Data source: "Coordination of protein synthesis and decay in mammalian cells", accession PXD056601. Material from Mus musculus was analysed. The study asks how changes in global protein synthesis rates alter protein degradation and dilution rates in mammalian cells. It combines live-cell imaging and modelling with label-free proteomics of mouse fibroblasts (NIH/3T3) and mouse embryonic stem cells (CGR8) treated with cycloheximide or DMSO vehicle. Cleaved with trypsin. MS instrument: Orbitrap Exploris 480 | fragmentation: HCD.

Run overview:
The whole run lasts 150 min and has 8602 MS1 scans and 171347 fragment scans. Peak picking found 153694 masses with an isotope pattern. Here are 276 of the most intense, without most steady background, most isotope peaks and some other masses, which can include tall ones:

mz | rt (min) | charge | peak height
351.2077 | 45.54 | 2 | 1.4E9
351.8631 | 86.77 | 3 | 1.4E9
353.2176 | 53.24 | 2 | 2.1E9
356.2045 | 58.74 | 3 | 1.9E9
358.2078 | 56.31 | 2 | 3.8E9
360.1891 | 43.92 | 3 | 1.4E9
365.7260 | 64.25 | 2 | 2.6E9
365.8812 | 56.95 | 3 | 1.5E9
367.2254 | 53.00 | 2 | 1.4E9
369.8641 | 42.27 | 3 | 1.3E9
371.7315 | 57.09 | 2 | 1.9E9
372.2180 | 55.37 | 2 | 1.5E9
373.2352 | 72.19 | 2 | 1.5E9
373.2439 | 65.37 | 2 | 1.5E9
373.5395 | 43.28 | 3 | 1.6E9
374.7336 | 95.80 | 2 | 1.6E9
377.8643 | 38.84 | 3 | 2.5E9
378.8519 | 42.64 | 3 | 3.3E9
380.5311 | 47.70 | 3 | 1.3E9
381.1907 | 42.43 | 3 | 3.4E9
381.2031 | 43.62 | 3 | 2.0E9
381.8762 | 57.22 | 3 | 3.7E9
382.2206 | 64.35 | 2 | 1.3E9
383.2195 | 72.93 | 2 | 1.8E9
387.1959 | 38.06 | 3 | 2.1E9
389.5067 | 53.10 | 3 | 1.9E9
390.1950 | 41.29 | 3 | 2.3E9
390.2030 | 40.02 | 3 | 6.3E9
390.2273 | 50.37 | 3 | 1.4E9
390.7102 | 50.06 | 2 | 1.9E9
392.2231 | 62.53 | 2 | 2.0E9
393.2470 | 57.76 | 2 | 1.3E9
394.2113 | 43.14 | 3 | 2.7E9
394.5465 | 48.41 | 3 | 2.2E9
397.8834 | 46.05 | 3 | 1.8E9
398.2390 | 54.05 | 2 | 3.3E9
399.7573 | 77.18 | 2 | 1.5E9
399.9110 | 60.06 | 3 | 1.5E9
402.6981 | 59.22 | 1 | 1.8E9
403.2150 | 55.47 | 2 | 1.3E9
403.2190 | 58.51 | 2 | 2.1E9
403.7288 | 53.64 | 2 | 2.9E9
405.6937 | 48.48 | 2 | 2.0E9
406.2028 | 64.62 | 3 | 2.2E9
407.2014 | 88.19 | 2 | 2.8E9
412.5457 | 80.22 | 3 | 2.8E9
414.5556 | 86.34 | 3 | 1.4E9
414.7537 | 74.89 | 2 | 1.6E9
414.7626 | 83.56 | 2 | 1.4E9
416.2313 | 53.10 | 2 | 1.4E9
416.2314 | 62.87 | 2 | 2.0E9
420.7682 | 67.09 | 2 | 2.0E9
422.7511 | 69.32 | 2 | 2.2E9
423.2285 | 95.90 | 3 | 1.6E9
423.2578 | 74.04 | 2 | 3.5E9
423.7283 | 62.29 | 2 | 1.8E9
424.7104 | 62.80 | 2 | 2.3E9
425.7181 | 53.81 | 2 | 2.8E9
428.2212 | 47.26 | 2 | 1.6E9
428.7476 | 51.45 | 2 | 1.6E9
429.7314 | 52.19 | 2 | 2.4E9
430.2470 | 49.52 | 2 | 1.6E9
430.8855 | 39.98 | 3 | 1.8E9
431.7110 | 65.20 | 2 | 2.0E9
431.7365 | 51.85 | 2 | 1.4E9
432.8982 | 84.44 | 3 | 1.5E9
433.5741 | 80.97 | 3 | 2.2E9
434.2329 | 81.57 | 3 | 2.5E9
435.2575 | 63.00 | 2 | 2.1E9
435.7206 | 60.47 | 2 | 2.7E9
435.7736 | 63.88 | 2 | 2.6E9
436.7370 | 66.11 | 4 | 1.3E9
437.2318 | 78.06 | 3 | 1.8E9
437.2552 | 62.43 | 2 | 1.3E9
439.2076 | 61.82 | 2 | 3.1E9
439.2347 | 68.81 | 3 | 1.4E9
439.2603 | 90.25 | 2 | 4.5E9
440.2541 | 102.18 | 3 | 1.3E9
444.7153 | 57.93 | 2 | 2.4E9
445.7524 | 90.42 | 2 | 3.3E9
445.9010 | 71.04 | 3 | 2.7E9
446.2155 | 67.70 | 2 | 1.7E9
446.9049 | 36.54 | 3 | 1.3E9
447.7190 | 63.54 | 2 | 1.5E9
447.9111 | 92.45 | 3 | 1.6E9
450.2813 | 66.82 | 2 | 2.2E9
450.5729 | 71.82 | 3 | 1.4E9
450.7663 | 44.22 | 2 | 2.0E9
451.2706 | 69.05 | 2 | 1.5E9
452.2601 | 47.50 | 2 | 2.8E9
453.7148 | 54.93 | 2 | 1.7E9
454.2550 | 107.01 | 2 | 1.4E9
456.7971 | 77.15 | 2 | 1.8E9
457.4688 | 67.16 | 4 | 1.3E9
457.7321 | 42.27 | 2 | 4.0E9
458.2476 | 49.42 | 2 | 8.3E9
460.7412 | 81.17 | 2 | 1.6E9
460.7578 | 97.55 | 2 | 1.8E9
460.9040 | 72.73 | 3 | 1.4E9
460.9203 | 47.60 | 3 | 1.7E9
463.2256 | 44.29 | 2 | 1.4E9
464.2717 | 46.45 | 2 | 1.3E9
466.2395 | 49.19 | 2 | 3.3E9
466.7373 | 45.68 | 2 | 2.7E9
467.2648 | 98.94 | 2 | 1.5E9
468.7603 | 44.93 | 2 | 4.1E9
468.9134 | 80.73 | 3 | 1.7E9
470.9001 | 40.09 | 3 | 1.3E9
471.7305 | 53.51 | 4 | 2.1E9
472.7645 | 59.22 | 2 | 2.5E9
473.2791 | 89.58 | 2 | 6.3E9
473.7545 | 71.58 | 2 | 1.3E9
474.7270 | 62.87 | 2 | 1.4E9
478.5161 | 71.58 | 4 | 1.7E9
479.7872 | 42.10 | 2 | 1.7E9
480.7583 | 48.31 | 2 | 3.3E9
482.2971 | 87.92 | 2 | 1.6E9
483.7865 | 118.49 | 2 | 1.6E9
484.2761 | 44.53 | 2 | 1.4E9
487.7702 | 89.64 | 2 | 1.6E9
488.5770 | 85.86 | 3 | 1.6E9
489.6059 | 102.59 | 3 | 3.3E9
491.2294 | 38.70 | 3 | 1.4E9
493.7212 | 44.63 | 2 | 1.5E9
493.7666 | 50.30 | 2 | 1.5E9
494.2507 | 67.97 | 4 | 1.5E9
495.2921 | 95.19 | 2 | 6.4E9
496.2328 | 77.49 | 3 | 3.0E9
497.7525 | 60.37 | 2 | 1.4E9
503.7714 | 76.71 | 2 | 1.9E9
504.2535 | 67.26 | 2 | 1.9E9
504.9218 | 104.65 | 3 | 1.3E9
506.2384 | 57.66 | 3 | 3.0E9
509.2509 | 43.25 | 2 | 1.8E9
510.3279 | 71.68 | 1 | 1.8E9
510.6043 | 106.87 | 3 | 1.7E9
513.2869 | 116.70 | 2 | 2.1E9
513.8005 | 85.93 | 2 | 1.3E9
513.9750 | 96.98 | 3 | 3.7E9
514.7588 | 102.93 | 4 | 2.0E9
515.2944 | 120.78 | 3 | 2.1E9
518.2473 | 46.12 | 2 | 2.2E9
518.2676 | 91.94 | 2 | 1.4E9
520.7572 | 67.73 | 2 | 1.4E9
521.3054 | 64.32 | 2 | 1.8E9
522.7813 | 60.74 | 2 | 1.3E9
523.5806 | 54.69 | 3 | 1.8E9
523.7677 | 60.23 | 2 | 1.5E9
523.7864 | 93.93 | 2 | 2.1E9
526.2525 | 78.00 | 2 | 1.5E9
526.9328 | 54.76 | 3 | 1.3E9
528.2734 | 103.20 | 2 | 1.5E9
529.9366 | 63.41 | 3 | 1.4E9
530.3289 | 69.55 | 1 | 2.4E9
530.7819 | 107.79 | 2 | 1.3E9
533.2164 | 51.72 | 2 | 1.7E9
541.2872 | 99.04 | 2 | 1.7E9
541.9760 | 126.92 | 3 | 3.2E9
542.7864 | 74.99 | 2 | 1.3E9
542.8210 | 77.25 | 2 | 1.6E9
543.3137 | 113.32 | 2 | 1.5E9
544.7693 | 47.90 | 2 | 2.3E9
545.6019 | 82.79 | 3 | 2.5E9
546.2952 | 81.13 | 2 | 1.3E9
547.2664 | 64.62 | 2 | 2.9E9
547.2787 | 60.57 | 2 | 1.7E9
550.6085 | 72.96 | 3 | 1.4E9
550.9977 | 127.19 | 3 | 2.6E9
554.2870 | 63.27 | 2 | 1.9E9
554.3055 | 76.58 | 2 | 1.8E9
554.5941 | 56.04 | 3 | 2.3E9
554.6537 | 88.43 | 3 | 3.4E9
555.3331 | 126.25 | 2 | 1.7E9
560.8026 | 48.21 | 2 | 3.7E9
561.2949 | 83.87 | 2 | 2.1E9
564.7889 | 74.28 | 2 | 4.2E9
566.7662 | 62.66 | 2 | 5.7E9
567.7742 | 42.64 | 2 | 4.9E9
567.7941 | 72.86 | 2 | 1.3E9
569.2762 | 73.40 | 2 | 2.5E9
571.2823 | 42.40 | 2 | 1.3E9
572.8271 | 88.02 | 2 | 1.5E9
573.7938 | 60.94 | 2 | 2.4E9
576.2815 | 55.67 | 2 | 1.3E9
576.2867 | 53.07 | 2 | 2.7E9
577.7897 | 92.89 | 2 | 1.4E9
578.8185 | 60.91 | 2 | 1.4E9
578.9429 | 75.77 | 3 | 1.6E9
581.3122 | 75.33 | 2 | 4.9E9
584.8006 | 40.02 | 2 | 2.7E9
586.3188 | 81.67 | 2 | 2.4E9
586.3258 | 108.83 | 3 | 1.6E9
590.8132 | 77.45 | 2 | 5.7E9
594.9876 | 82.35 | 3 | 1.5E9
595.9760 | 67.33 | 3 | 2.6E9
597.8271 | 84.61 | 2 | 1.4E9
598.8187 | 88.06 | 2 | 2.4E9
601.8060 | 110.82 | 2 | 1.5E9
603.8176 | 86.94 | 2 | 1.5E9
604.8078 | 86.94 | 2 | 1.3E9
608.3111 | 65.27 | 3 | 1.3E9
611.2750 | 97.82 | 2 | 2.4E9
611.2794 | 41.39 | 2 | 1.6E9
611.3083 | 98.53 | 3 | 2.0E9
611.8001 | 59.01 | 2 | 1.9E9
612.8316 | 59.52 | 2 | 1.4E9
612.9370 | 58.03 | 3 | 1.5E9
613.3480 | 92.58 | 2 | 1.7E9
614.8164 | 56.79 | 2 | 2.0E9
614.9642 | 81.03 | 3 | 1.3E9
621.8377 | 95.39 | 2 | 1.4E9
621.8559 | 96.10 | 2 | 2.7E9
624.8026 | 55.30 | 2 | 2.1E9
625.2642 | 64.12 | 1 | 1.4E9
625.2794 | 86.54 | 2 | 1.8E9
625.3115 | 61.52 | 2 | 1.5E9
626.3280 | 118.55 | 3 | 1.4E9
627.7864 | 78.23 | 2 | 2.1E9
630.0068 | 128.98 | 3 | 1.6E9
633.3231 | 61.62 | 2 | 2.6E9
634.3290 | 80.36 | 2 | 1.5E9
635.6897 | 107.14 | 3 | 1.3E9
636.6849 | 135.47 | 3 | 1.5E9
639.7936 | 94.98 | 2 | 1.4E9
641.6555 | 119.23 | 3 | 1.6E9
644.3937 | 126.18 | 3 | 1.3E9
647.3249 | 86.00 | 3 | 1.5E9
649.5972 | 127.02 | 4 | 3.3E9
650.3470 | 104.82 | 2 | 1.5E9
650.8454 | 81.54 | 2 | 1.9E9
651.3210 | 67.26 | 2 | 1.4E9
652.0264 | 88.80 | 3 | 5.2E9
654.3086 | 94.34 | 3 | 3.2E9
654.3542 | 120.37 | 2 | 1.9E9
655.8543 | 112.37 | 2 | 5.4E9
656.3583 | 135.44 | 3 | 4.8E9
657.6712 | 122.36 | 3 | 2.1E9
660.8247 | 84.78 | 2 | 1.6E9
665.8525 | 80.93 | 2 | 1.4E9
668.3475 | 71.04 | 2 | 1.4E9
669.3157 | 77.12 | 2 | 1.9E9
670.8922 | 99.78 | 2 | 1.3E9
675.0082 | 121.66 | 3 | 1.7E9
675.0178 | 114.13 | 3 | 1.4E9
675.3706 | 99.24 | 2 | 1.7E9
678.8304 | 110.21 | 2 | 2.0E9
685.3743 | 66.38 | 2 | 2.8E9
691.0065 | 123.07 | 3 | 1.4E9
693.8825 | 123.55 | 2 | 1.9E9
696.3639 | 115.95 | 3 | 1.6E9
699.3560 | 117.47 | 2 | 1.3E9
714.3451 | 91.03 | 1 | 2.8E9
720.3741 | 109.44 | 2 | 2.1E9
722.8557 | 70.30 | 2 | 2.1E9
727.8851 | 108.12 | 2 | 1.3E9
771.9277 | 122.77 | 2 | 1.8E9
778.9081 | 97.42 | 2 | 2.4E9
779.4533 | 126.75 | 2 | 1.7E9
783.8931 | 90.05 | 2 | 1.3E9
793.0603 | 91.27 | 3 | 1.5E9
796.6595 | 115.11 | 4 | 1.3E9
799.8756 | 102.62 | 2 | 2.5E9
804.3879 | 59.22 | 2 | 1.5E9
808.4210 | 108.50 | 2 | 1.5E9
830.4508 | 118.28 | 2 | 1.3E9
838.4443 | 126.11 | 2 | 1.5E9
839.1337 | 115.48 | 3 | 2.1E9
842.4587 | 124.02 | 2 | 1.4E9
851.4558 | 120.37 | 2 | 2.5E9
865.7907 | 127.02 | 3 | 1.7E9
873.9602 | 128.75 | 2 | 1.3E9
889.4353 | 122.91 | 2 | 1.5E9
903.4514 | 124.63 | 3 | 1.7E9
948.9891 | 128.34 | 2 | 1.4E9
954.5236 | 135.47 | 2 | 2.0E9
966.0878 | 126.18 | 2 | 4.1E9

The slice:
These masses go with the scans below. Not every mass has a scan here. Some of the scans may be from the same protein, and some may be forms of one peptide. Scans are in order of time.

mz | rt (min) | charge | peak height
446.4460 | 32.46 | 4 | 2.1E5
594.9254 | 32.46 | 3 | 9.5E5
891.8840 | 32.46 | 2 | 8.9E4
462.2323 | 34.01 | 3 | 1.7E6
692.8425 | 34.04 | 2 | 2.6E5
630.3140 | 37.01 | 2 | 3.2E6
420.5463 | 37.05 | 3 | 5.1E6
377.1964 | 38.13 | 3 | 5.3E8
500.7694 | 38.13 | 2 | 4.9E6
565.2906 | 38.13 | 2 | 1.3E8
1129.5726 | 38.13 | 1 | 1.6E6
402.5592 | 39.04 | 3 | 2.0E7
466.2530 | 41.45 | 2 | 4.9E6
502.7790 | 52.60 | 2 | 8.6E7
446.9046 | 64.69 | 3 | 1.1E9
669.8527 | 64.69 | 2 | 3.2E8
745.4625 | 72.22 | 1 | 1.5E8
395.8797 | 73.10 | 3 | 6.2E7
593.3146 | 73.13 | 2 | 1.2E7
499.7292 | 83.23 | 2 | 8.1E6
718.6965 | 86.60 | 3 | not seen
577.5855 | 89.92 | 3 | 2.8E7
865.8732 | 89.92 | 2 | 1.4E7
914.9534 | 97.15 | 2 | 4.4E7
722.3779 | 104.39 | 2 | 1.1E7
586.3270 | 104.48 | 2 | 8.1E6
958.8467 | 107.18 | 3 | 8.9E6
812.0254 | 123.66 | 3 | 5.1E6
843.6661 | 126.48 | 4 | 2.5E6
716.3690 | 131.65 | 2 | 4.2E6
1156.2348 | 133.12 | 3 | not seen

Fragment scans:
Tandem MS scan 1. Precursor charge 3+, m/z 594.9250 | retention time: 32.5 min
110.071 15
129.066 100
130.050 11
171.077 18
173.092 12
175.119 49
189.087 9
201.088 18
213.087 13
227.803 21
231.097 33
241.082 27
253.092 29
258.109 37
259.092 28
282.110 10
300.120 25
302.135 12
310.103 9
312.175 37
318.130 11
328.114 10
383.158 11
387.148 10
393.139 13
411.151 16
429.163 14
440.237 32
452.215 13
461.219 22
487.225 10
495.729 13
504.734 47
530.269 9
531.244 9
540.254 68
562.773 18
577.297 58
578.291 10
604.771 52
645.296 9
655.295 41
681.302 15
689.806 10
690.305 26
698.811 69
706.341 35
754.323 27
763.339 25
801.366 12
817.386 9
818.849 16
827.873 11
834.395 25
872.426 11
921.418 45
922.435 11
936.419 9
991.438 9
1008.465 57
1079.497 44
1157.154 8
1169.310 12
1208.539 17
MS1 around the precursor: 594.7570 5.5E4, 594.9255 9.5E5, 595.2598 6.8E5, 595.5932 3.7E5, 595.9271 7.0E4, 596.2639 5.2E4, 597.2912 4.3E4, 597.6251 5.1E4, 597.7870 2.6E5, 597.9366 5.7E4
Peak annotations: b2 (129.066) | y12 2+ (698.811) | y9 2+ (540.254) | y4 (577.297) | y8 (1008.465) | y10 2+ (604.771) | y1 (175.119) | y8 2+ (504.734) | y7 (921.418) | y9 (1079.497) | y11 2+ (655.295) | b3 (258.109) | y2 (312.175) | y5 (706.341) | int. TE (231.097) | y3 (440.237) | int. EE (259.092) | y13-H2O 2+ (754.323) | int. EE-H2O (241.082) | y12-NH3 2+ (690.305) | int. EST-H2O (300.120) | y6 (834.395) | y13 2+ (763.339) | y7 2+ (461.219) | int. ST-H2O (171.077) | int. AE (201.088) | y10 (1208.539) | y14-H2O 2+ (818.849) | imm H (110.071) | int. TE-H2O (213.087) | y8-H2O 2+ (495.729) | y7-H2O 2+ (452.215) | int. TEA (302.135) | int. AE-CO (173.092) | int. EST (318.130) | b4 (387.148) | y12-H2O 2+ (689.806) | int. ST (189.087) | y9-H2O 2+ (531.244) | y8-NH3 (991.438)
Match: GAEESTEASSQEHQHR
Certainty: 99%

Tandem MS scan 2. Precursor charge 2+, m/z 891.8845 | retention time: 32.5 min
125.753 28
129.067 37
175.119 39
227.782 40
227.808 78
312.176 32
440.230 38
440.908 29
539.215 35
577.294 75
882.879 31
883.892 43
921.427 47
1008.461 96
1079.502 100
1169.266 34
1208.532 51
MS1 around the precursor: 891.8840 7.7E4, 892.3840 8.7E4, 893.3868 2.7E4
Same neutral mass as scan 1, at another charge and at about the same time. Recurring here: scan 1's y1, y2, y3, y4, y7, y8, y9 and y10.
Peak annotations: y9 (1079.502) | y8 (1008.461) | y4 (577.294) | y10 (1208.532) | y7 (921.427) | y1 (175.119) | y3 (440.230) | b2 (129.067) | y2 (312.176) | precursor-H2O 2+ (882.879)
Match: GAEESTEASSQEHQHR
Certainty: 99%

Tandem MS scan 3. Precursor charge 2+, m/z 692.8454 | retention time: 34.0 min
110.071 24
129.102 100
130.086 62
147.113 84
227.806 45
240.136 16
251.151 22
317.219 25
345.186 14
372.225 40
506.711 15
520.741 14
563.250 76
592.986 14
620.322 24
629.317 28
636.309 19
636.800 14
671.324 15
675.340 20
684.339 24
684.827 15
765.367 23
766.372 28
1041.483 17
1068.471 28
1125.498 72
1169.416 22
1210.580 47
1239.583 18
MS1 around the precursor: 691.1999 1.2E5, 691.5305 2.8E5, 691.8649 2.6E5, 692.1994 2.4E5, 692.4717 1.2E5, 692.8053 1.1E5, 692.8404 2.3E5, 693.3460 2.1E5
Peak annotations: y1-H2O (129.102) | y1 (147.113) | b10 2+ (563.250) | b10 (1125.498) | y1-NH3 (130.086) | b9 (1068.471) | y3 (317.219) | imm H (110.071) | precursor-NH3 2+ (684.339) | y6 (620.322) | b6 (765.367) | b2 (251.151) | y11 2+ (636.309)
Match: LHNREDSSEGIK
Certainty: 99%

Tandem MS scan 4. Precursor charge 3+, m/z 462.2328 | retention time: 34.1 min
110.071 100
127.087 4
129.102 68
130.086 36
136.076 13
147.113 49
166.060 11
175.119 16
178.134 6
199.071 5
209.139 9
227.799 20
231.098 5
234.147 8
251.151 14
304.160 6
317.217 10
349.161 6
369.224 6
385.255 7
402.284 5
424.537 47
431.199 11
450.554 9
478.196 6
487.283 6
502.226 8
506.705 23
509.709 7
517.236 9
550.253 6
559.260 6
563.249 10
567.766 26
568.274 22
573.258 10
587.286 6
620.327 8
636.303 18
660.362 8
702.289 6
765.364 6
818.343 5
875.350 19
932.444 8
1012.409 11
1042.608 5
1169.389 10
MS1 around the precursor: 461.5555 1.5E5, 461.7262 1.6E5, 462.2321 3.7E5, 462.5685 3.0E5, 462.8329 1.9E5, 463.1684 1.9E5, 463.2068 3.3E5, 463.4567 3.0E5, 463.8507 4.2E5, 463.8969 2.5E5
Same neutral mass as scan 3, in a different charge state and at about the same time. Recurring here: scan 3's b2, b6, b10 2+, y1, y3, y6 and y11 2+.
Peak annotations: imm H (110.071) | y1-H2O (129.102) | y1 (147.113) | y11 3+ (424.537) | y1-NH3 (130.086) | y10 2+ (567.766) | y11 2+ (636.303) | b2 (251.151) | b10 2+ (563.249) | y3 (317.217) | y6 (620.327) | b6 (765.364) | y10-NH3 2+ (559.260)
Match: LHNREDSSEGIK
Certainty: 99%

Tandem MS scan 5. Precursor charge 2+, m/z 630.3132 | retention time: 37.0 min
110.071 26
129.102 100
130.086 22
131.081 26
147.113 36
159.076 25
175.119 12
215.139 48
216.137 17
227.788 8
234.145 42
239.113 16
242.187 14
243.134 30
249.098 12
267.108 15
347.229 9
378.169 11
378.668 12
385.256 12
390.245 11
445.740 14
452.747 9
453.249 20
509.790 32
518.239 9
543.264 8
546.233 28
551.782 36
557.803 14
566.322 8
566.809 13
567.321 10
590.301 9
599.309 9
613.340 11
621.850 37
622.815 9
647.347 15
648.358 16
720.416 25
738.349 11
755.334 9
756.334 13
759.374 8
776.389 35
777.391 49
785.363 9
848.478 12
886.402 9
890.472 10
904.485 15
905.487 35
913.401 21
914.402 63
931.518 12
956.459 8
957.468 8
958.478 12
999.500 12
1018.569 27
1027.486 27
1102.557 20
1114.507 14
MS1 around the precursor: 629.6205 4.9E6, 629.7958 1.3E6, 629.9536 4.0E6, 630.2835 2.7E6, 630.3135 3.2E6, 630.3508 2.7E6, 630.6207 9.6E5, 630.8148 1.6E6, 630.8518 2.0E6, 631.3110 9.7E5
Peak annotations: y1-H2O (129.102) | y2 (234.145) | y1 (147.113) | a2 (131.081) | b2 (159.076) | y1-NH3 (130.086) | b8 (913.401) | y2-H2O (216.137) | y3 (347.229)
Match: SAPDRQEEISK
Certainty: 90%

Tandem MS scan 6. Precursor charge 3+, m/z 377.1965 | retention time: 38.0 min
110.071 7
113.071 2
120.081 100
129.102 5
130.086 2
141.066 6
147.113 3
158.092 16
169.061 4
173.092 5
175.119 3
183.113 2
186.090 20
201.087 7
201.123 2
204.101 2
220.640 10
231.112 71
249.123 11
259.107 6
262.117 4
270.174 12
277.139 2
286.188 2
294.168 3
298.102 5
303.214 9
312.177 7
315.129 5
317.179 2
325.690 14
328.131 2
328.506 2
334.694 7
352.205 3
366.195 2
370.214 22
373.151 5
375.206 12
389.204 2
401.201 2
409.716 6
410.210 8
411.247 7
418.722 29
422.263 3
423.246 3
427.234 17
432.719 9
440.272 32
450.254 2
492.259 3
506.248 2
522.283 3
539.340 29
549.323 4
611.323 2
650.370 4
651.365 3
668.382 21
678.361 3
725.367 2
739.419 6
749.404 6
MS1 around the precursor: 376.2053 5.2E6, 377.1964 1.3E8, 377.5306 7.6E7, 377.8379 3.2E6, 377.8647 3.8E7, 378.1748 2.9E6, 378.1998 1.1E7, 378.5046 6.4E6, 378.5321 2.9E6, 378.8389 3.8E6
Peak annotations: imm F (120.081) | y3 (440.272) | y4 (539.340) | y7-NH3 2+ (418.722) | y6 2+ (370.214) | y5 (668.382) | y7 2+ (427.234) | y5-H2O 2+ (325.690) | y4 2+ (270.174) | a2 (249.123) | y3 2+ (220.640) | y2 (303.214) | imm H (110.071) | y5 2+ (334.694) | int. AE (201.087) | y6 (739.419) | b2-H2O (259.107) | b3-H2O (373.151) | y1-H2O (129.102) | int. AE-CO (173.092) | int. NAE (315.129) | int. FN (262.117) | y5-H2O (650.370) | y1 (147.113) | y8-NH3 2+ (492.259) | y3-NH3 (423.246) | int. HR (294.168) | y3-H2O (422.263) | y2-NH3 (286.188) | y1-NH3 (130.086)
Match: EFNAEVHRK
Certainty: 99%

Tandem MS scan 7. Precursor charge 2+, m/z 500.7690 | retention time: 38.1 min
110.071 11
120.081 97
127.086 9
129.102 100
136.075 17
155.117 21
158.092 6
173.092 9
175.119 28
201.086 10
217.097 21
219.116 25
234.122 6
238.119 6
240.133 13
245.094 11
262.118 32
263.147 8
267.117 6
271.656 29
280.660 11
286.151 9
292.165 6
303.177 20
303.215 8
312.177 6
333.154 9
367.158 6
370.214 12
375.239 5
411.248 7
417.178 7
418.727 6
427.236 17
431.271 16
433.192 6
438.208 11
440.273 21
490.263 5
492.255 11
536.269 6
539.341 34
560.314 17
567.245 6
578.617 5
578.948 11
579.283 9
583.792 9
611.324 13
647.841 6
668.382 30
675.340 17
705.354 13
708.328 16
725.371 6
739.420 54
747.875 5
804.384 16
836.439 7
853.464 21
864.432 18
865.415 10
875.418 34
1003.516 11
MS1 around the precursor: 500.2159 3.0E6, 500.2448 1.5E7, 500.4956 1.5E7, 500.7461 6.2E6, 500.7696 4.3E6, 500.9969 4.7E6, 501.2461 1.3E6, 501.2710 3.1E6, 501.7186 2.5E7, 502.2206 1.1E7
Relative to scan 6, this peptide measures about 129.04 Da lighter. The two peak together, so the shorter may have broken off the longer in the ion source. The peaks in common include scan 6's y2, y3, y4, y5, y6, y6 2+ and y7 2+.
Peak annotations: y1-H2O (129.102) | imm F (120.081) | y6 (739.420) | y4 (539.341) | b2 (262.118) | y5 (668.382) | y7 (853.464) | y3 (440.273) | y7 2+ (427.236) | y6 2+ (370.214) | imm H (110.071) | b2-NH3 (245.094) | precursor-NH3 2+ (492.255) | b3 (333.154) | y2 (303.215) | y7-NH3 (836.439) | a2 (234.122)
Match: FNAEVHRK
Certainty: 99%

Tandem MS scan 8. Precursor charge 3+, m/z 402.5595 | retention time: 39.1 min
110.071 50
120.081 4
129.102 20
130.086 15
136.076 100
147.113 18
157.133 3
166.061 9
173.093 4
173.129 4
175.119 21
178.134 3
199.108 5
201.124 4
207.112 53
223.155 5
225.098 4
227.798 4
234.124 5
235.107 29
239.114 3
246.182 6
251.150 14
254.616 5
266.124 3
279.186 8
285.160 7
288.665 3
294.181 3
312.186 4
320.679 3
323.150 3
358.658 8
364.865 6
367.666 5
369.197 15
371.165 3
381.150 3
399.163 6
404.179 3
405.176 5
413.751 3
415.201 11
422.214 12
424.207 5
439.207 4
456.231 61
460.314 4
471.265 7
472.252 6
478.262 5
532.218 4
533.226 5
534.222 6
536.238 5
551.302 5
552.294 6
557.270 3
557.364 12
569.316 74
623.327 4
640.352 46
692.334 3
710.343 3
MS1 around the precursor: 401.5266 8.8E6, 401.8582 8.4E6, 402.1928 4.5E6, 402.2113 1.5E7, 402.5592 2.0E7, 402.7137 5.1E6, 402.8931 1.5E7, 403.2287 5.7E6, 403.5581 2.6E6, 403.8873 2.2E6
Peak annotations: imm H (110.071) | y1-H2O (129.102) | y1 (147.113) | y1-NH3 (130.086) | b2 (251.150) | y5 (557.364) | b8-H2O 2+ (415.201) | y5 2+ (279.186) | y2 (246.182) | y10 3+ (364.865) | a2 (223.155) | y9 2+ (478.262) | b8 2+ (424.207) | y4 (460.314)
Match: LHSSSHPTIVK
Certainty: 99%

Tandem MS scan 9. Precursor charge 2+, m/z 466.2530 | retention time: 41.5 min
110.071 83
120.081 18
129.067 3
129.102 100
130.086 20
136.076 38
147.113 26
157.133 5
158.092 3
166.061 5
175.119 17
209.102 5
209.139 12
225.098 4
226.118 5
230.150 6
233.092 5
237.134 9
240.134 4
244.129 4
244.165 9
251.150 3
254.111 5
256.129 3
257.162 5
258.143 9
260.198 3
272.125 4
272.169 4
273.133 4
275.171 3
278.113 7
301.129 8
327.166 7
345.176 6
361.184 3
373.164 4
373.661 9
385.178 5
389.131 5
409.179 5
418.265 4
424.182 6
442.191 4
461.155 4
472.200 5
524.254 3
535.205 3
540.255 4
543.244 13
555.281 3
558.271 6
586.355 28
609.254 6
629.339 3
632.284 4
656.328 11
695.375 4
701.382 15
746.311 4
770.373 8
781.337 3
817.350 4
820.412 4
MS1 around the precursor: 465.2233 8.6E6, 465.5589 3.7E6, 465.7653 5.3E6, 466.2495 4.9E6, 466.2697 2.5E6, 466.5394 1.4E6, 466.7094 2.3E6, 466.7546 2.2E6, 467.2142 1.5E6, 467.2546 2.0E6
Peak annotations: y1-H2O (129.102) | imm H (110.071) | y1 (147.113) | y1-NH3 (130.086) | imm F (120.081) | a2 (209.139) | b2 (237.134) | y2-NH3 (258.143) | b5 (558.271) | y2-H2O (257.162) | b5-H2O (540.255) | y6 (695.375) | y2 (275.171)
Match: HVSSFVQK
Certainty: 95%

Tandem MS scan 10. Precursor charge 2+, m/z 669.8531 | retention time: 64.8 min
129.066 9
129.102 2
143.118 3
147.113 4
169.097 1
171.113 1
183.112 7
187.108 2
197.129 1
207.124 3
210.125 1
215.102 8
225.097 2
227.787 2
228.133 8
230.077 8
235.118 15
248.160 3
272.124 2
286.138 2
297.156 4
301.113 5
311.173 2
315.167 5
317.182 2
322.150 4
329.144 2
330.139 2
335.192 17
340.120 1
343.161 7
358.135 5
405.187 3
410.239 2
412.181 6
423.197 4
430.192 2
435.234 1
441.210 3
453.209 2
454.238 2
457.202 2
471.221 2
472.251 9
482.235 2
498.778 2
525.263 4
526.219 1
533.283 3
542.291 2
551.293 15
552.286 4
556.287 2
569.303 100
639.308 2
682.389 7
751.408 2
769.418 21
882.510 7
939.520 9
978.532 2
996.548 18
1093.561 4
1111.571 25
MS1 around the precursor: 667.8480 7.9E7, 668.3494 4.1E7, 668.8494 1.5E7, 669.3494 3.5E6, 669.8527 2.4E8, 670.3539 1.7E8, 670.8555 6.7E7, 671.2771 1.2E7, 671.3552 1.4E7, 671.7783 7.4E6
Peak annotations: y5 (569.303) | y11 (1111.571) | y7 (769.418) | y10 (996.548) | y3 (335.192) | y5-H2O (551.293) | int. PH (235.118) | y4 (472.251) | b2 (129.066) | y9 (939.520) | b3 (228.133) | int. DGG (230.077) | int. VD (215.102) | y6 (682.389) | y8 (882.510) | b4 (343.161) | a4 (315.167) | int. PHS (322.150) | y11-H2O (1093.561) | int. PHST (423.197) | y1 (147.113) | int. AV-CO (143.118) | y2 (248.160) | int. PH-CO (207.124) | y1-H2O (129.102) | y4-H2O (454.238) | y11 2+ (556.287) | int. VDGG (329.144) | b8-H2O (639.308) | y10 2+ (498.778) | b6 (457.202) | int. VDG (272.124) | y3-H2O (317.182) | y10-H2O (978.532) | int. VD-CO (187.108) | y7-H2O (751.408) | int. HS (225.097) | int. AVD (286.138) | int. SIPH (435.234) | int. AV (171.113) | b3-H2O (210.125)
Match: GAVDGGLSIPHSTK
Certainty: 99%

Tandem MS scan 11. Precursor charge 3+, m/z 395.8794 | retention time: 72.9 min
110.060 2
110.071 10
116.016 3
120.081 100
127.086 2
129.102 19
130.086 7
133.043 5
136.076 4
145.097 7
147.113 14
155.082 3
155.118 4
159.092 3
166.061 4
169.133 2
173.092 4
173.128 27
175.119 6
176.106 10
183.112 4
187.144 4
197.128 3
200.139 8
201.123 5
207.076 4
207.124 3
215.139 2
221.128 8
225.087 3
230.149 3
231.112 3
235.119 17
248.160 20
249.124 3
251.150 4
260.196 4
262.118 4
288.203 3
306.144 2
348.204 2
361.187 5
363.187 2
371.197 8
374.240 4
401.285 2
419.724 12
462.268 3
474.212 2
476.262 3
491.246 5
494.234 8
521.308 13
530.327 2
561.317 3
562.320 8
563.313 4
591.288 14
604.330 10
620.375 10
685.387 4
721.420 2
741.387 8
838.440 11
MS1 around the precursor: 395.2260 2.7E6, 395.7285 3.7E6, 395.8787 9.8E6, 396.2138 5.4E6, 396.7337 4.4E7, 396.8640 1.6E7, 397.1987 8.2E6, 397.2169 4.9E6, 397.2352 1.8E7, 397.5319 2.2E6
Peak annotations: imm F (120.081) | int. TV-CO (173.128) | y2 (248.160) | y1-H2O (129.102) | int. PH (235.119) | int. PHLQD (591.288) | y1 (147.113) | y7 2+ (419.724) | y7 (838.440) | y5 (604.330) | imm H (110.071) | int. HLQD (494.234) | a2 (221.128) | y6 (741.387) | y6 2+ (371.197) | y1-NH3 (130.086) | int. TV (201.123) | y4 (491.246) | int. TV-H2O (183.112) | y3-H2O 2+ (173.092) | int. HL (251.150) | int. PH-CO (207.124) | y2-H2O (230.149) | b2-H2O (231.112) | b2 (249.124) | int. PHLQ (476.262) | int. VP (197.128) | int. VP-CO (169.133) | y3 (363.187) | int. PHL (348.204)
Match: FTVPHLQDTK
Certainty: 99%

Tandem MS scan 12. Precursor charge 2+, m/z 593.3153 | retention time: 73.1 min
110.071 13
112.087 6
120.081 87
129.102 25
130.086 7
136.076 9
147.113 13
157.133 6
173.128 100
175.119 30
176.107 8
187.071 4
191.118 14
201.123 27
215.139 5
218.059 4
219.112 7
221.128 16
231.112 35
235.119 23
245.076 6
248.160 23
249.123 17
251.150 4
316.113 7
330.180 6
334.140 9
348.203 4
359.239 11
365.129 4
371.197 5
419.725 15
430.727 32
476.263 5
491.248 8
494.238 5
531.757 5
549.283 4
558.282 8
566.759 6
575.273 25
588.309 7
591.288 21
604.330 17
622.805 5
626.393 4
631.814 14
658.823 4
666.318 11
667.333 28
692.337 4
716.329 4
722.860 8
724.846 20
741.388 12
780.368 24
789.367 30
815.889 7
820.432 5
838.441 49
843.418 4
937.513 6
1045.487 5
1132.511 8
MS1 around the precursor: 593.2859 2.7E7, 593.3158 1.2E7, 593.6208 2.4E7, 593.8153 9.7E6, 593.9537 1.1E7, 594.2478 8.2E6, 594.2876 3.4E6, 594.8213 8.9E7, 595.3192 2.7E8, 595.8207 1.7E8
Same neutral mass as scan 11, in a different charge state and at about the same time. Recurring here: scan 11's y1, y2, y4, y5, y6, y6 2+, y7 and y7 2+.
Peak annotations: imm F (120.081) | y7 (838.441) | b2-H2O (231.112) | y1-H2O (129.102) | y2 (248.160) | int. PHLQD (591.288) | b2 (249.123) | y5 (604.330) | a2 (221.128) | y7 2+ (419.725) | y1 (147.113) | imm H (110.071) | y6 (741.388) | y4 (491.248) | y1-NH3 (130.086) | b3-H2O (330.180) | y8 (937.513) | y6 2+ (371.197) | y7-H2O (820.432) | int. HLQD (494.238) | int. PHLQ (476.263) | int. PHL (348.203) | int. PHLQDT (692.337)
Match: FTVPHLQDTK
Certainty: 99%

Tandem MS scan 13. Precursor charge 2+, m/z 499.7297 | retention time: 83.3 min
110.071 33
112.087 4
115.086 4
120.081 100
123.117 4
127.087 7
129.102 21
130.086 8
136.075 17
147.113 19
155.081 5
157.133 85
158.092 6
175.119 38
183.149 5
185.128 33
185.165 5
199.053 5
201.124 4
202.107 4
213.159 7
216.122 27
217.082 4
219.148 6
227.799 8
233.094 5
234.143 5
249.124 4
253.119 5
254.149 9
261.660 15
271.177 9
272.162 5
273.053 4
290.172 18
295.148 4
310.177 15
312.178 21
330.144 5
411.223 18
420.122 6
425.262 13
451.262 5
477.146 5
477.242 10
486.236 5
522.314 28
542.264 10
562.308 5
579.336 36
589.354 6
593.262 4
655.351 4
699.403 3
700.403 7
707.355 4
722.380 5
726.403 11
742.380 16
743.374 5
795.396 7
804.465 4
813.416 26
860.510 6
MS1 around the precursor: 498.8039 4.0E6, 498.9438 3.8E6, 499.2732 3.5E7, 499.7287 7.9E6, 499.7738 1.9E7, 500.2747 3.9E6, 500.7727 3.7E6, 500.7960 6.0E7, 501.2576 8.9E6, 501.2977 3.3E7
Peak annotations: imm F (120.081) | y1 (175.119) | y5 (579.336) | imm H (110.071) | y4 (522.314) | y2 (312.178) | y5 2+ (290.172) | y4 2+ (261.660) | y3 (425.262) | y6 (726.403) | int. GP-CO (127.087) | b3 (420.122) | y1-NH3 (158.092) | b4 (477.146) | int. GP (155.081) | y5-NH3 (562.308) | y2-NH3 (295.148) | imm R-NH3 (112.087) | b2 (273.053)
Match: C(pyrocam)EFGPLHR
Certainty: 75%

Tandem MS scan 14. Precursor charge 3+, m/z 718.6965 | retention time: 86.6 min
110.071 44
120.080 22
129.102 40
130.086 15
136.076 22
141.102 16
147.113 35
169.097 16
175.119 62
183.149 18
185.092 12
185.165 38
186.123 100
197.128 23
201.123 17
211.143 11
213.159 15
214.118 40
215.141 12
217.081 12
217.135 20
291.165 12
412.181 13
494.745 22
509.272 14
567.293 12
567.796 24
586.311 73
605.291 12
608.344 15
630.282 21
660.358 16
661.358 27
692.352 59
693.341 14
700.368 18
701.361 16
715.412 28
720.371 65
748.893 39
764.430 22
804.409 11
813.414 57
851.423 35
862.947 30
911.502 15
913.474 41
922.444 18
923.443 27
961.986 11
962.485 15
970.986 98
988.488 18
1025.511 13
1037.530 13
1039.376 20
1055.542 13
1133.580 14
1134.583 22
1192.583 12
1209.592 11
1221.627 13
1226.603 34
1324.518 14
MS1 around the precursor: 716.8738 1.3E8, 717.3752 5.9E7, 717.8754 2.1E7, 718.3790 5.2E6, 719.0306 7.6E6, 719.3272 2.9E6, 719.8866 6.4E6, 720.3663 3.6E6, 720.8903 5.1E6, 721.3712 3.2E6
Peak annotations: a2 (186.123) | y18 2+ (970.986) | y11 2+ (586.311) | y1 (175.119) | y13 2+ (692.352) | y15 2+ (813.414) | y17 2+ (913.474) | b2 (214.118) | y14 2+ (748.893) | y16 2+ (862.947) | y7 (715.412) | int. VP (197.128) | int. IP-CO (183.149) | int. TV (201.123) | y18-H2O 2+ isotope (962.485) | b4-H2O (412.181) | int. PS (185.092) | int. DT (217.081) | int. IP (211.143) | y15-H2O 2+ (804.409) | y18-H2O 2+ (961.986)
Match: NVDTVEIPDGRQDSGVPSLR
Certainty: 90%

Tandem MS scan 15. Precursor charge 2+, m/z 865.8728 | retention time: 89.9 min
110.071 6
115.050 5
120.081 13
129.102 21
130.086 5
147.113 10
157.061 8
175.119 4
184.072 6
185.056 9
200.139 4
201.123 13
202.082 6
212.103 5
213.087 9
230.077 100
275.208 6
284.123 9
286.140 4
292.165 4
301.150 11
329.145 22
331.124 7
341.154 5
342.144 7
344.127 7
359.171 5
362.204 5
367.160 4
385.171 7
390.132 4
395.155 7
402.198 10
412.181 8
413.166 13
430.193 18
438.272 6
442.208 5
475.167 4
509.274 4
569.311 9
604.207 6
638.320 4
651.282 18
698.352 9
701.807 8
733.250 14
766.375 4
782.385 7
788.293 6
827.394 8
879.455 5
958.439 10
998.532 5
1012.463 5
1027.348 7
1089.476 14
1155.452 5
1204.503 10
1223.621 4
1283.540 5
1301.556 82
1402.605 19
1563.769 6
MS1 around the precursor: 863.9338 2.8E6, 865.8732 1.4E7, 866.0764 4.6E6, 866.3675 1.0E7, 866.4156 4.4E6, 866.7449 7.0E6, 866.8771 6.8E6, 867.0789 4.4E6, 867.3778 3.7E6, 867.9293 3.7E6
Peak annotations: b2 (230.077) | y10 (1301.556) | b3 (329.145) | y1-H2O (129.102) | y11 (1402.605) | b4 (430.193) | y10 2+ (651.282) | y8 (1089.476) | int. PDMMEE (733.250) | int. VT (201.123) | b4-NH3 (413.166) | a3 (301.150) | y9 (1204.503) | y1 (147.113) | a4 (402.198) | y7 (958.439) | int. PD (213.087) | y5 (698.352) | y4 (569.311) | y6 (827.394) | b4-H2O (412.181) | y11 2+ (701.807) | int. PDM (344.127) | y2 (275.208) | int. PDMME (604.207) | y3 (438.272) | a2 (202.082) | y1-NH3 (130.086) | y10-H2O (1283.540) | int. YK (292.165) | int. PDMM (475.167) | int. MEE (390.132)
Match: NN(deam)VTPDMMEEMYKK
Certainty: 85%
Next best: N(deam)NVTPDMMEEMYKK, probability 15%
The peaks do not settle the modification site.

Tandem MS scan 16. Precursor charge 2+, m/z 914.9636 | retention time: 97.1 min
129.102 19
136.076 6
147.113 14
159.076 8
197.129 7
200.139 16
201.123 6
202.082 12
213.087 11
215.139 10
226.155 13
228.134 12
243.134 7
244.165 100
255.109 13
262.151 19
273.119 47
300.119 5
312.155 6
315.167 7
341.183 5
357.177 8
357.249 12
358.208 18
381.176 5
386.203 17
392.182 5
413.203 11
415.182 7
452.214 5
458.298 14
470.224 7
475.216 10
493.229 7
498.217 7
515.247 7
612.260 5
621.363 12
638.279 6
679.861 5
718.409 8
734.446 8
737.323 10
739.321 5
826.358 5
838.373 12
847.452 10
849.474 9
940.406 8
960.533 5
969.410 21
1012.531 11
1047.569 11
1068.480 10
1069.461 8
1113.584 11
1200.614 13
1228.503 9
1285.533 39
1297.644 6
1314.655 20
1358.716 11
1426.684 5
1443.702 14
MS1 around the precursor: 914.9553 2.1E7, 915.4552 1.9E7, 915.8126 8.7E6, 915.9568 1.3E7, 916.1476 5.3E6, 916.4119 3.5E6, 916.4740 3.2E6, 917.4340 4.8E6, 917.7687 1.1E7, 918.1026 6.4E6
Peak annotations: no assignments
Match: unknown
A peptide near this m/z would explain some peaks: ASNLENSTYDLYTIPK [z=2] - y1 (147.113) | b2 (159.076) | y2 (244.165) | b3 (273.119) | y3 (357.249) | b4 (386.203) | y4 (458.298) | b5 (515.247) | y5 (621.363) | y6 (734.446) | y7 (849.474) | y8 (1012.531) | y9 (1113.584) | y10 (1200.614) | y11 (1314.655) | y12 (1443.702)

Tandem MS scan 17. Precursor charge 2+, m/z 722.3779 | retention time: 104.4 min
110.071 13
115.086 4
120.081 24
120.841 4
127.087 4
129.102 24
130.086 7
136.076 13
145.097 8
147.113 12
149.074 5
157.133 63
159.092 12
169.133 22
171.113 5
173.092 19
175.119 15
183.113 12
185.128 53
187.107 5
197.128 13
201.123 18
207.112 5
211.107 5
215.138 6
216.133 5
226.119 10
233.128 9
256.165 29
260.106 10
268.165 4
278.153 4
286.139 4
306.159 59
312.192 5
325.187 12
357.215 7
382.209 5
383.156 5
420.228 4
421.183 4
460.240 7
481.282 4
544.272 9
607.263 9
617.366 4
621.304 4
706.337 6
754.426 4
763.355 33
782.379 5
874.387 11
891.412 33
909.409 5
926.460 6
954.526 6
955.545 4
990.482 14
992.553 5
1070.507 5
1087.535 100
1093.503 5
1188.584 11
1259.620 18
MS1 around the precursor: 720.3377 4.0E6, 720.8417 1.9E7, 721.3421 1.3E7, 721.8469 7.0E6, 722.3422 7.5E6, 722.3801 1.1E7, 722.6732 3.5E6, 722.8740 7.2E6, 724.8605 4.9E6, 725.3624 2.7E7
Peak annotations: y9 (1087.535) | a2 (157.133) | y2 (306.159) | b2 (185.128) | y7 (891.412) | y6 (763.355) | b3 (256.165) | int. PV-CO (169.133) | int. AT (173.092) | y11 (1259.620) | y1 (175.119) | y8 (990.482) | int. PV (197.128) | imm W (159.092) | int. PVQ (325.187) | y7-NH3 (874.387) | y10 (1188.584) | y9 2+ (544.272) | y4 (607.263) | int. AT-CO (145.097) | b4 (357.215) | y5 (706.337) | int. PVQG (382.209) | y9-NH3 (1070.507) | y3 (421.183) | y11-H2O 2+ (621.304)
Match: AIATPVQGVWDMR
Certainty: 90%

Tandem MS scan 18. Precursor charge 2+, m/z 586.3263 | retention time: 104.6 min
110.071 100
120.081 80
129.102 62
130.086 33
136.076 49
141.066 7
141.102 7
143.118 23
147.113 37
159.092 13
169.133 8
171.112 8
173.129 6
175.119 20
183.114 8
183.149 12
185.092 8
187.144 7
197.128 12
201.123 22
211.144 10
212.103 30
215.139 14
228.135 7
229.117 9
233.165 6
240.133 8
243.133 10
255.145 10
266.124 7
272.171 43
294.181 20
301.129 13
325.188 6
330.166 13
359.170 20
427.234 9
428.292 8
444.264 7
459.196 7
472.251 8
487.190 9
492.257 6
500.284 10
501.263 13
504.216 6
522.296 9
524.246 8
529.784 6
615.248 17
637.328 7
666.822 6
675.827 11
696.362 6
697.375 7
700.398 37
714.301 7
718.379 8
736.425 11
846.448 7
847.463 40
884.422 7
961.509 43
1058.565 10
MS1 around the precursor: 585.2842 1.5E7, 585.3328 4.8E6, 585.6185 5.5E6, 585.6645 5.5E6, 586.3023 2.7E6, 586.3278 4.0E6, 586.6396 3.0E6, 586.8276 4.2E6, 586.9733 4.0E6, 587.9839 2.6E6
Peak annotations: no assignments
Match: unidentified
A peptide near this m/z would explain some peaks: ADYHQVLGHTLDIFK [z=3] - y1 (147.113) | y2 (294.181) | b4 (487.190) | y4 (522.296) | b5 (615.248) | y6 (736.425) | b8 (884.422)

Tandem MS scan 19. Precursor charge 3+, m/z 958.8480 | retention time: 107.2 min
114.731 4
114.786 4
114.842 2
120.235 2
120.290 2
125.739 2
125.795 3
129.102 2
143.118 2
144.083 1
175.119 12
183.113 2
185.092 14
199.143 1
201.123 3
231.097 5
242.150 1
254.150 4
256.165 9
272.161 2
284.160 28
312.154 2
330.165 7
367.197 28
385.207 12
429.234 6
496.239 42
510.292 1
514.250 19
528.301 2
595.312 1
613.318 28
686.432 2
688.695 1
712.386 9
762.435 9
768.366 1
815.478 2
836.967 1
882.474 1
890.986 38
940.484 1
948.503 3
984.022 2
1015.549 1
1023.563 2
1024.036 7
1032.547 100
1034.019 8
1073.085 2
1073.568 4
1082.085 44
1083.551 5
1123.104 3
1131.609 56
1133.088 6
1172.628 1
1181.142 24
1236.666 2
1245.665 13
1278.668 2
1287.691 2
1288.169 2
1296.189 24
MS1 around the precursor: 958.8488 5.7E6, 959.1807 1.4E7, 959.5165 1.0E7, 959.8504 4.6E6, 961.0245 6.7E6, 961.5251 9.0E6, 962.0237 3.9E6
Peak annotations: y20 2+ (1032.547) | y22 2+ (1131.609) | y21 2+ (1082.085) | b5-H2O (496.239) | y17 2+ (890.986) | b6 (613.318) | b4-H2O (367.197) | b3 (284.160) | y25 2+ (1296.189) | y23 2+ (1181.142) | b5 (514.250) | b2 (185.092) | y24 2+ (1245.665) | y1 (175.119) | b4 (385.207) | b7 (712.386) | a3 (256.165) | y14 2+ (762.435) | int. VTE (330.165) | y20-NH3 2+ (1024.036) | int. VTEV (429.234) | int. TE (231.097) | int. AVT-H2O (254.150) | y21-NH3 2+ (1073.568) | int. VT (201.123) | y18 2+ (948.503) | y22-NH3 2+ (1123.104) | y6 (686.432) | int. AVT (272.161) | y19 2+ (984.022) | y25-NH3 2+ (1287.691) | int. VT-H2O (183.113) | y24-H2O 2+ (1236.666) | int. VTE-H2O (312.154) | y7 (815.478) | y9 (1015.549) | y17-NH3 2+ (882.474) | b6-H2O (595.312) | int. VV (199.143) | y23-NH3 2+ (1172.628)
Match: (ac)-AAVTEVVVPADGAEARPLAAEELAAQKR
Certainty: 99%

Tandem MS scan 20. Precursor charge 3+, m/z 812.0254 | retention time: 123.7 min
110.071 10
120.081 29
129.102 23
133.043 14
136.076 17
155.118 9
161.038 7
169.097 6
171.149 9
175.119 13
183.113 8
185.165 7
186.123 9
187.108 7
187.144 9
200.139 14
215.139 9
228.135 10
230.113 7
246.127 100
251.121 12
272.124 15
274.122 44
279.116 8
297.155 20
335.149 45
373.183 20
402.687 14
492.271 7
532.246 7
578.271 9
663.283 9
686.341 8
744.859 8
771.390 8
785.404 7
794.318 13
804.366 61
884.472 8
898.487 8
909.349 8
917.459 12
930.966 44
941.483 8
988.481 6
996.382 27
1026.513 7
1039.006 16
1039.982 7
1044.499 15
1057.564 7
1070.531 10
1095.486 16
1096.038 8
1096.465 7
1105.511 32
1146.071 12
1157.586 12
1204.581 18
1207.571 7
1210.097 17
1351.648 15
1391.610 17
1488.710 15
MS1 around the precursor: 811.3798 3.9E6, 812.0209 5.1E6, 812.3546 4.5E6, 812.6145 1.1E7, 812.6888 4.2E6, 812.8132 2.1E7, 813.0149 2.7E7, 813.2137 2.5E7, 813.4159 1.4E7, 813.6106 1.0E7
Peak annotations: imm F (120.081) | y8 (996.382) | imm Y (136.076) | y12 (1391.610) | y6 (794.318) | y1 (175.119) | a2 (251.121) | y5 (663.283) | b2 (279.116) | y7 (909.349) | y4 (532.246)
Match: MFMAATNYLPAQVSDMMNQDR
Certainty: 90%

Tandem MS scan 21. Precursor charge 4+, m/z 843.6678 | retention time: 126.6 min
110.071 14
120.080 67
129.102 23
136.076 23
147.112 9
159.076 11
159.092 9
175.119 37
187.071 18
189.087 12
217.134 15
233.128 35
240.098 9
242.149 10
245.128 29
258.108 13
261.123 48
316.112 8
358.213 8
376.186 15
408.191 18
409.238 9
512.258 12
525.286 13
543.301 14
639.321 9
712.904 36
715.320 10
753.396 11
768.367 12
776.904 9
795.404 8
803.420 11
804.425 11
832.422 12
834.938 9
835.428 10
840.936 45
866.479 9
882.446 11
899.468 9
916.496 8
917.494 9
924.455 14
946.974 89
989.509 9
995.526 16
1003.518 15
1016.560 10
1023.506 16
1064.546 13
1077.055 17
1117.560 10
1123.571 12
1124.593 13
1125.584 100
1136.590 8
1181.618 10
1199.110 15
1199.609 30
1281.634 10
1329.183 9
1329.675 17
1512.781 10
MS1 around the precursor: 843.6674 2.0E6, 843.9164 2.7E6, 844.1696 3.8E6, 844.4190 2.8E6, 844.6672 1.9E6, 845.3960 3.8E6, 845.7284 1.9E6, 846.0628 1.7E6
Peak annotations: y18 2+ (1125.584) | y15 2+ (946.974) | imm F (120.080) | y4-NH3 2+ (261.123) | y13 2+ (840.936) | y1 (175.119) | y19 2+ isotope (1199.609) | int. FP (245.128) | imm Y (136.076) | int. PYF (408.191) | b2 (187.071) | y21 2+ isotope (1329.675) | y17 2+ (1077.055) | int. FP-CO (217.134) | y16 2+ (1003.518) | y19 2+ (1199.110) | imm H (110.071) | int. EQ (258.108) | y13-NH3 2+ (832.422) | a2 (159.076) | b7 (715.320) | y21 2+ (1329.183) | y12 2+ (776.904) | int. EQ-H2O (240.098) | b3 (316.112) | int. PFI (358.213)
Match: GEEQSAIPYFPFIPDQPFRVEILC(cam)EHPR
Certainty: 90%

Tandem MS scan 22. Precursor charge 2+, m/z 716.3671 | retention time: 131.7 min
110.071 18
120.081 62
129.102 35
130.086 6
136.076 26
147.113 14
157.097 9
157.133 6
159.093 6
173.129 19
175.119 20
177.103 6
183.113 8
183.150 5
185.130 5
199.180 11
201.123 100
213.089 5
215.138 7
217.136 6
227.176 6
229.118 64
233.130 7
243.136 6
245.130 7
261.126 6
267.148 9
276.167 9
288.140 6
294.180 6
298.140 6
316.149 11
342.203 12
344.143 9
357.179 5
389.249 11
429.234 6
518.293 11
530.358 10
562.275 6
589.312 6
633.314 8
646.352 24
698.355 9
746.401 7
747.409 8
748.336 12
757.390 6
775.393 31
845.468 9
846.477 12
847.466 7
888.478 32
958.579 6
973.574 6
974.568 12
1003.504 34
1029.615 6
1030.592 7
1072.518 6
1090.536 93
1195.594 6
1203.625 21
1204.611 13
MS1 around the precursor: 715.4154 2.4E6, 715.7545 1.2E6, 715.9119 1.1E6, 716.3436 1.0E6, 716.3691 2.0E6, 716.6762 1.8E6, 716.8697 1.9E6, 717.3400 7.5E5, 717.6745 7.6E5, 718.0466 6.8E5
Peak annotations: a2 (201.123) | y9 (1090.536) | b2 (229.118) | y8 (1003.504) | y7 (888.478) | y6 (775.393) | y5 (646.352) | y10 (1203.625) | y1 (175.119) | b3 (342.203) | int. LL-CO (199.180) | y3 (389.249) | int. LSD (316.149) | y4 (518.293) | y2 (276.167) | int. IT (215.138) | b4 (429.234) | int. LL (227.176) | int. LE (243.136) | y9-H2O (1072.518) | int. LSD-H2O (298.140) | y6-H2O (757.390)
Match: DLLSDLEQEITR
Certainty: 99%

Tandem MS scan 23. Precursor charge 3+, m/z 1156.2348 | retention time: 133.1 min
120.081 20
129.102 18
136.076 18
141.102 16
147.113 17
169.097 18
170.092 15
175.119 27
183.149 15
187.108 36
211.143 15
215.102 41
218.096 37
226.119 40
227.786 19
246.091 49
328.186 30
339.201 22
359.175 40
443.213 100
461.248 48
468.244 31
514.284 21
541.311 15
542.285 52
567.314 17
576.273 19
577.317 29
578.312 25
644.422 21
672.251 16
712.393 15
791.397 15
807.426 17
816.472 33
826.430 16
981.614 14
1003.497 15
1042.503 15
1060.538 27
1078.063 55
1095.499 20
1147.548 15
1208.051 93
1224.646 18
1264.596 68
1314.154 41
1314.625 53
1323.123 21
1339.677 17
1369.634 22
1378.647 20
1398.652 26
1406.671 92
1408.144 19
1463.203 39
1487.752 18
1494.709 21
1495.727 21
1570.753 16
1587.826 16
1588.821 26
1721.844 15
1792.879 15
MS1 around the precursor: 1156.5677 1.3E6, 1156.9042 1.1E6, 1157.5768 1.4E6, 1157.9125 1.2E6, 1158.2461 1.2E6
Peak annotations: b4 (443.213) | y21 2+ (1208.051) | y25 2+ (1406.671) | y22 2+ (1264.596) | b5 (542.285) | b2 (215.102) | y26 2+ (1463.203) | a2 (187.108) | y7 (816.472) | b3 (328.186) | y1 (175.119) | y9 (1060.538) | y24-NH3 2+ (1369.634) | a5 (514.284) | y5 (644.422) | imm F (120.081) | imm Y (136.076) | int. LP (211.143) | b7 (712.393) | int. LP-CO (183.149)
Match: DVLDVIGQVLPEATTTAFEYEDEDGDRITVR
Certainty: 90%

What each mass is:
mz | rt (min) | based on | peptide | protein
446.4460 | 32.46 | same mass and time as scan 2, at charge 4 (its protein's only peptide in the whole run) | GAEESTEASSQEHQHR | R3hcc1l (rests on one peptide)
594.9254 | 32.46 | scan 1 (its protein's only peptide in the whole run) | GAEESTEASSQEHQHR | R3hcc1l (rests on one peptide)
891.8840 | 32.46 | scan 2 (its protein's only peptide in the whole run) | GAEESTEASSQEHQHR | R3hcc1l (rests on one peptide)
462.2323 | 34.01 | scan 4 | LHNREDSSEGIK | Cit
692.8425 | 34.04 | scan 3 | LHNREDSSEGIK | Cit
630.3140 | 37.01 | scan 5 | SAPDRQEEISK | Ago2
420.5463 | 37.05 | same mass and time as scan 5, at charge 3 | SAPDRQEEISK | Ago2
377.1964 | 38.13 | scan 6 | EFNAEVHRK | Rpl5
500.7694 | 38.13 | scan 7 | FNAEVHRK | Rpl5
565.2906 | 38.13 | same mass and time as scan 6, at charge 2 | EFNAEVHRK | Rpl5
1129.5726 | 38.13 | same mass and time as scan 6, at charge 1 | EFNAEVHRK | Rpl5
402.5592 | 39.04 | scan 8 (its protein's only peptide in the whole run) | LHSSSHPTIVK | Usp33 (rests on one peptide)
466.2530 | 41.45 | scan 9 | HVSSFVQK | Cit
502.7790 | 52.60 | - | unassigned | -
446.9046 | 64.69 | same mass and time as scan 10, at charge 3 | GAVDGGLSIPHSTK | Rpl5
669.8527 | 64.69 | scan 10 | GAVDGGLSIPHSTK | Rpl5
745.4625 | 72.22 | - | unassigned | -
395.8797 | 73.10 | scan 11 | FTVPHLQDTK | Itga5
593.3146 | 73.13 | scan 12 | FTVPHLQDTK | Itga5
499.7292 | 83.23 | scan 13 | C(pyrocam)EFGPLHR (uncertain) | Itga5, if the peptide is right
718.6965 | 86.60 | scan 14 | NVDTVEIPDGRQDSGVPSLR | Irgq
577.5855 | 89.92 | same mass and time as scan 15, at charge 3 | NN(deam)VTPDMMEEMYKK (site uncertain) | Rpl5
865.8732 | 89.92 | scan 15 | NN(deam)VTPDMMEEMYKK (site uncertain) | Rpl5
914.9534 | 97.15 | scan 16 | unassigned | -
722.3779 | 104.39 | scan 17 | AIATPVQGVWDMR | Ago2
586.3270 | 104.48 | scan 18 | unassigned | -
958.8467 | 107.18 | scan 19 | (ac)-AAVTEVVVPADGAEARPLAAEELAAQKR | Syf2
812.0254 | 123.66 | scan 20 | MFMAATNYLPAQVSDMMNQDR | Wipi1
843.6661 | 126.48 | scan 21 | GEEQSAIPYFPFIPDQPFRVEILC(cam)EHPR | Lgalsl
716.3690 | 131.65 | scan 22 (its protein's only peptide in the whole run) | DLLSDLEQEITR | Gle1 (rests on one peptide)
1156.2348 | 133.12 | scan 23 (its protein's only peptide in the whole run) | DVLDVIGQVLPEATTTAFEYEDEDGDRITVR | Map2k5 (rests on one peptide)

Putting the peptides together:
- Scans 3, 4 and 9: 2 peptides of Citron Rho-interacting kinase (Cit, P49025). These scans cover residues 72-79 and 675-686 of its 2055 residues.
- Scans 5 and 17: 2 peptides of Protein argonaute-2 (Ago2, Q8CJG0). These scans cover residues 372-382 and 427-439 of its 860 residues.
- Scans 6, 7, 10 and 15: 4 peptides of Large ribosomal subunit protein uL18 (Rpl5, P47962). These scans cover residues 165-178, 189-197 and 229-242 of its 297 residues.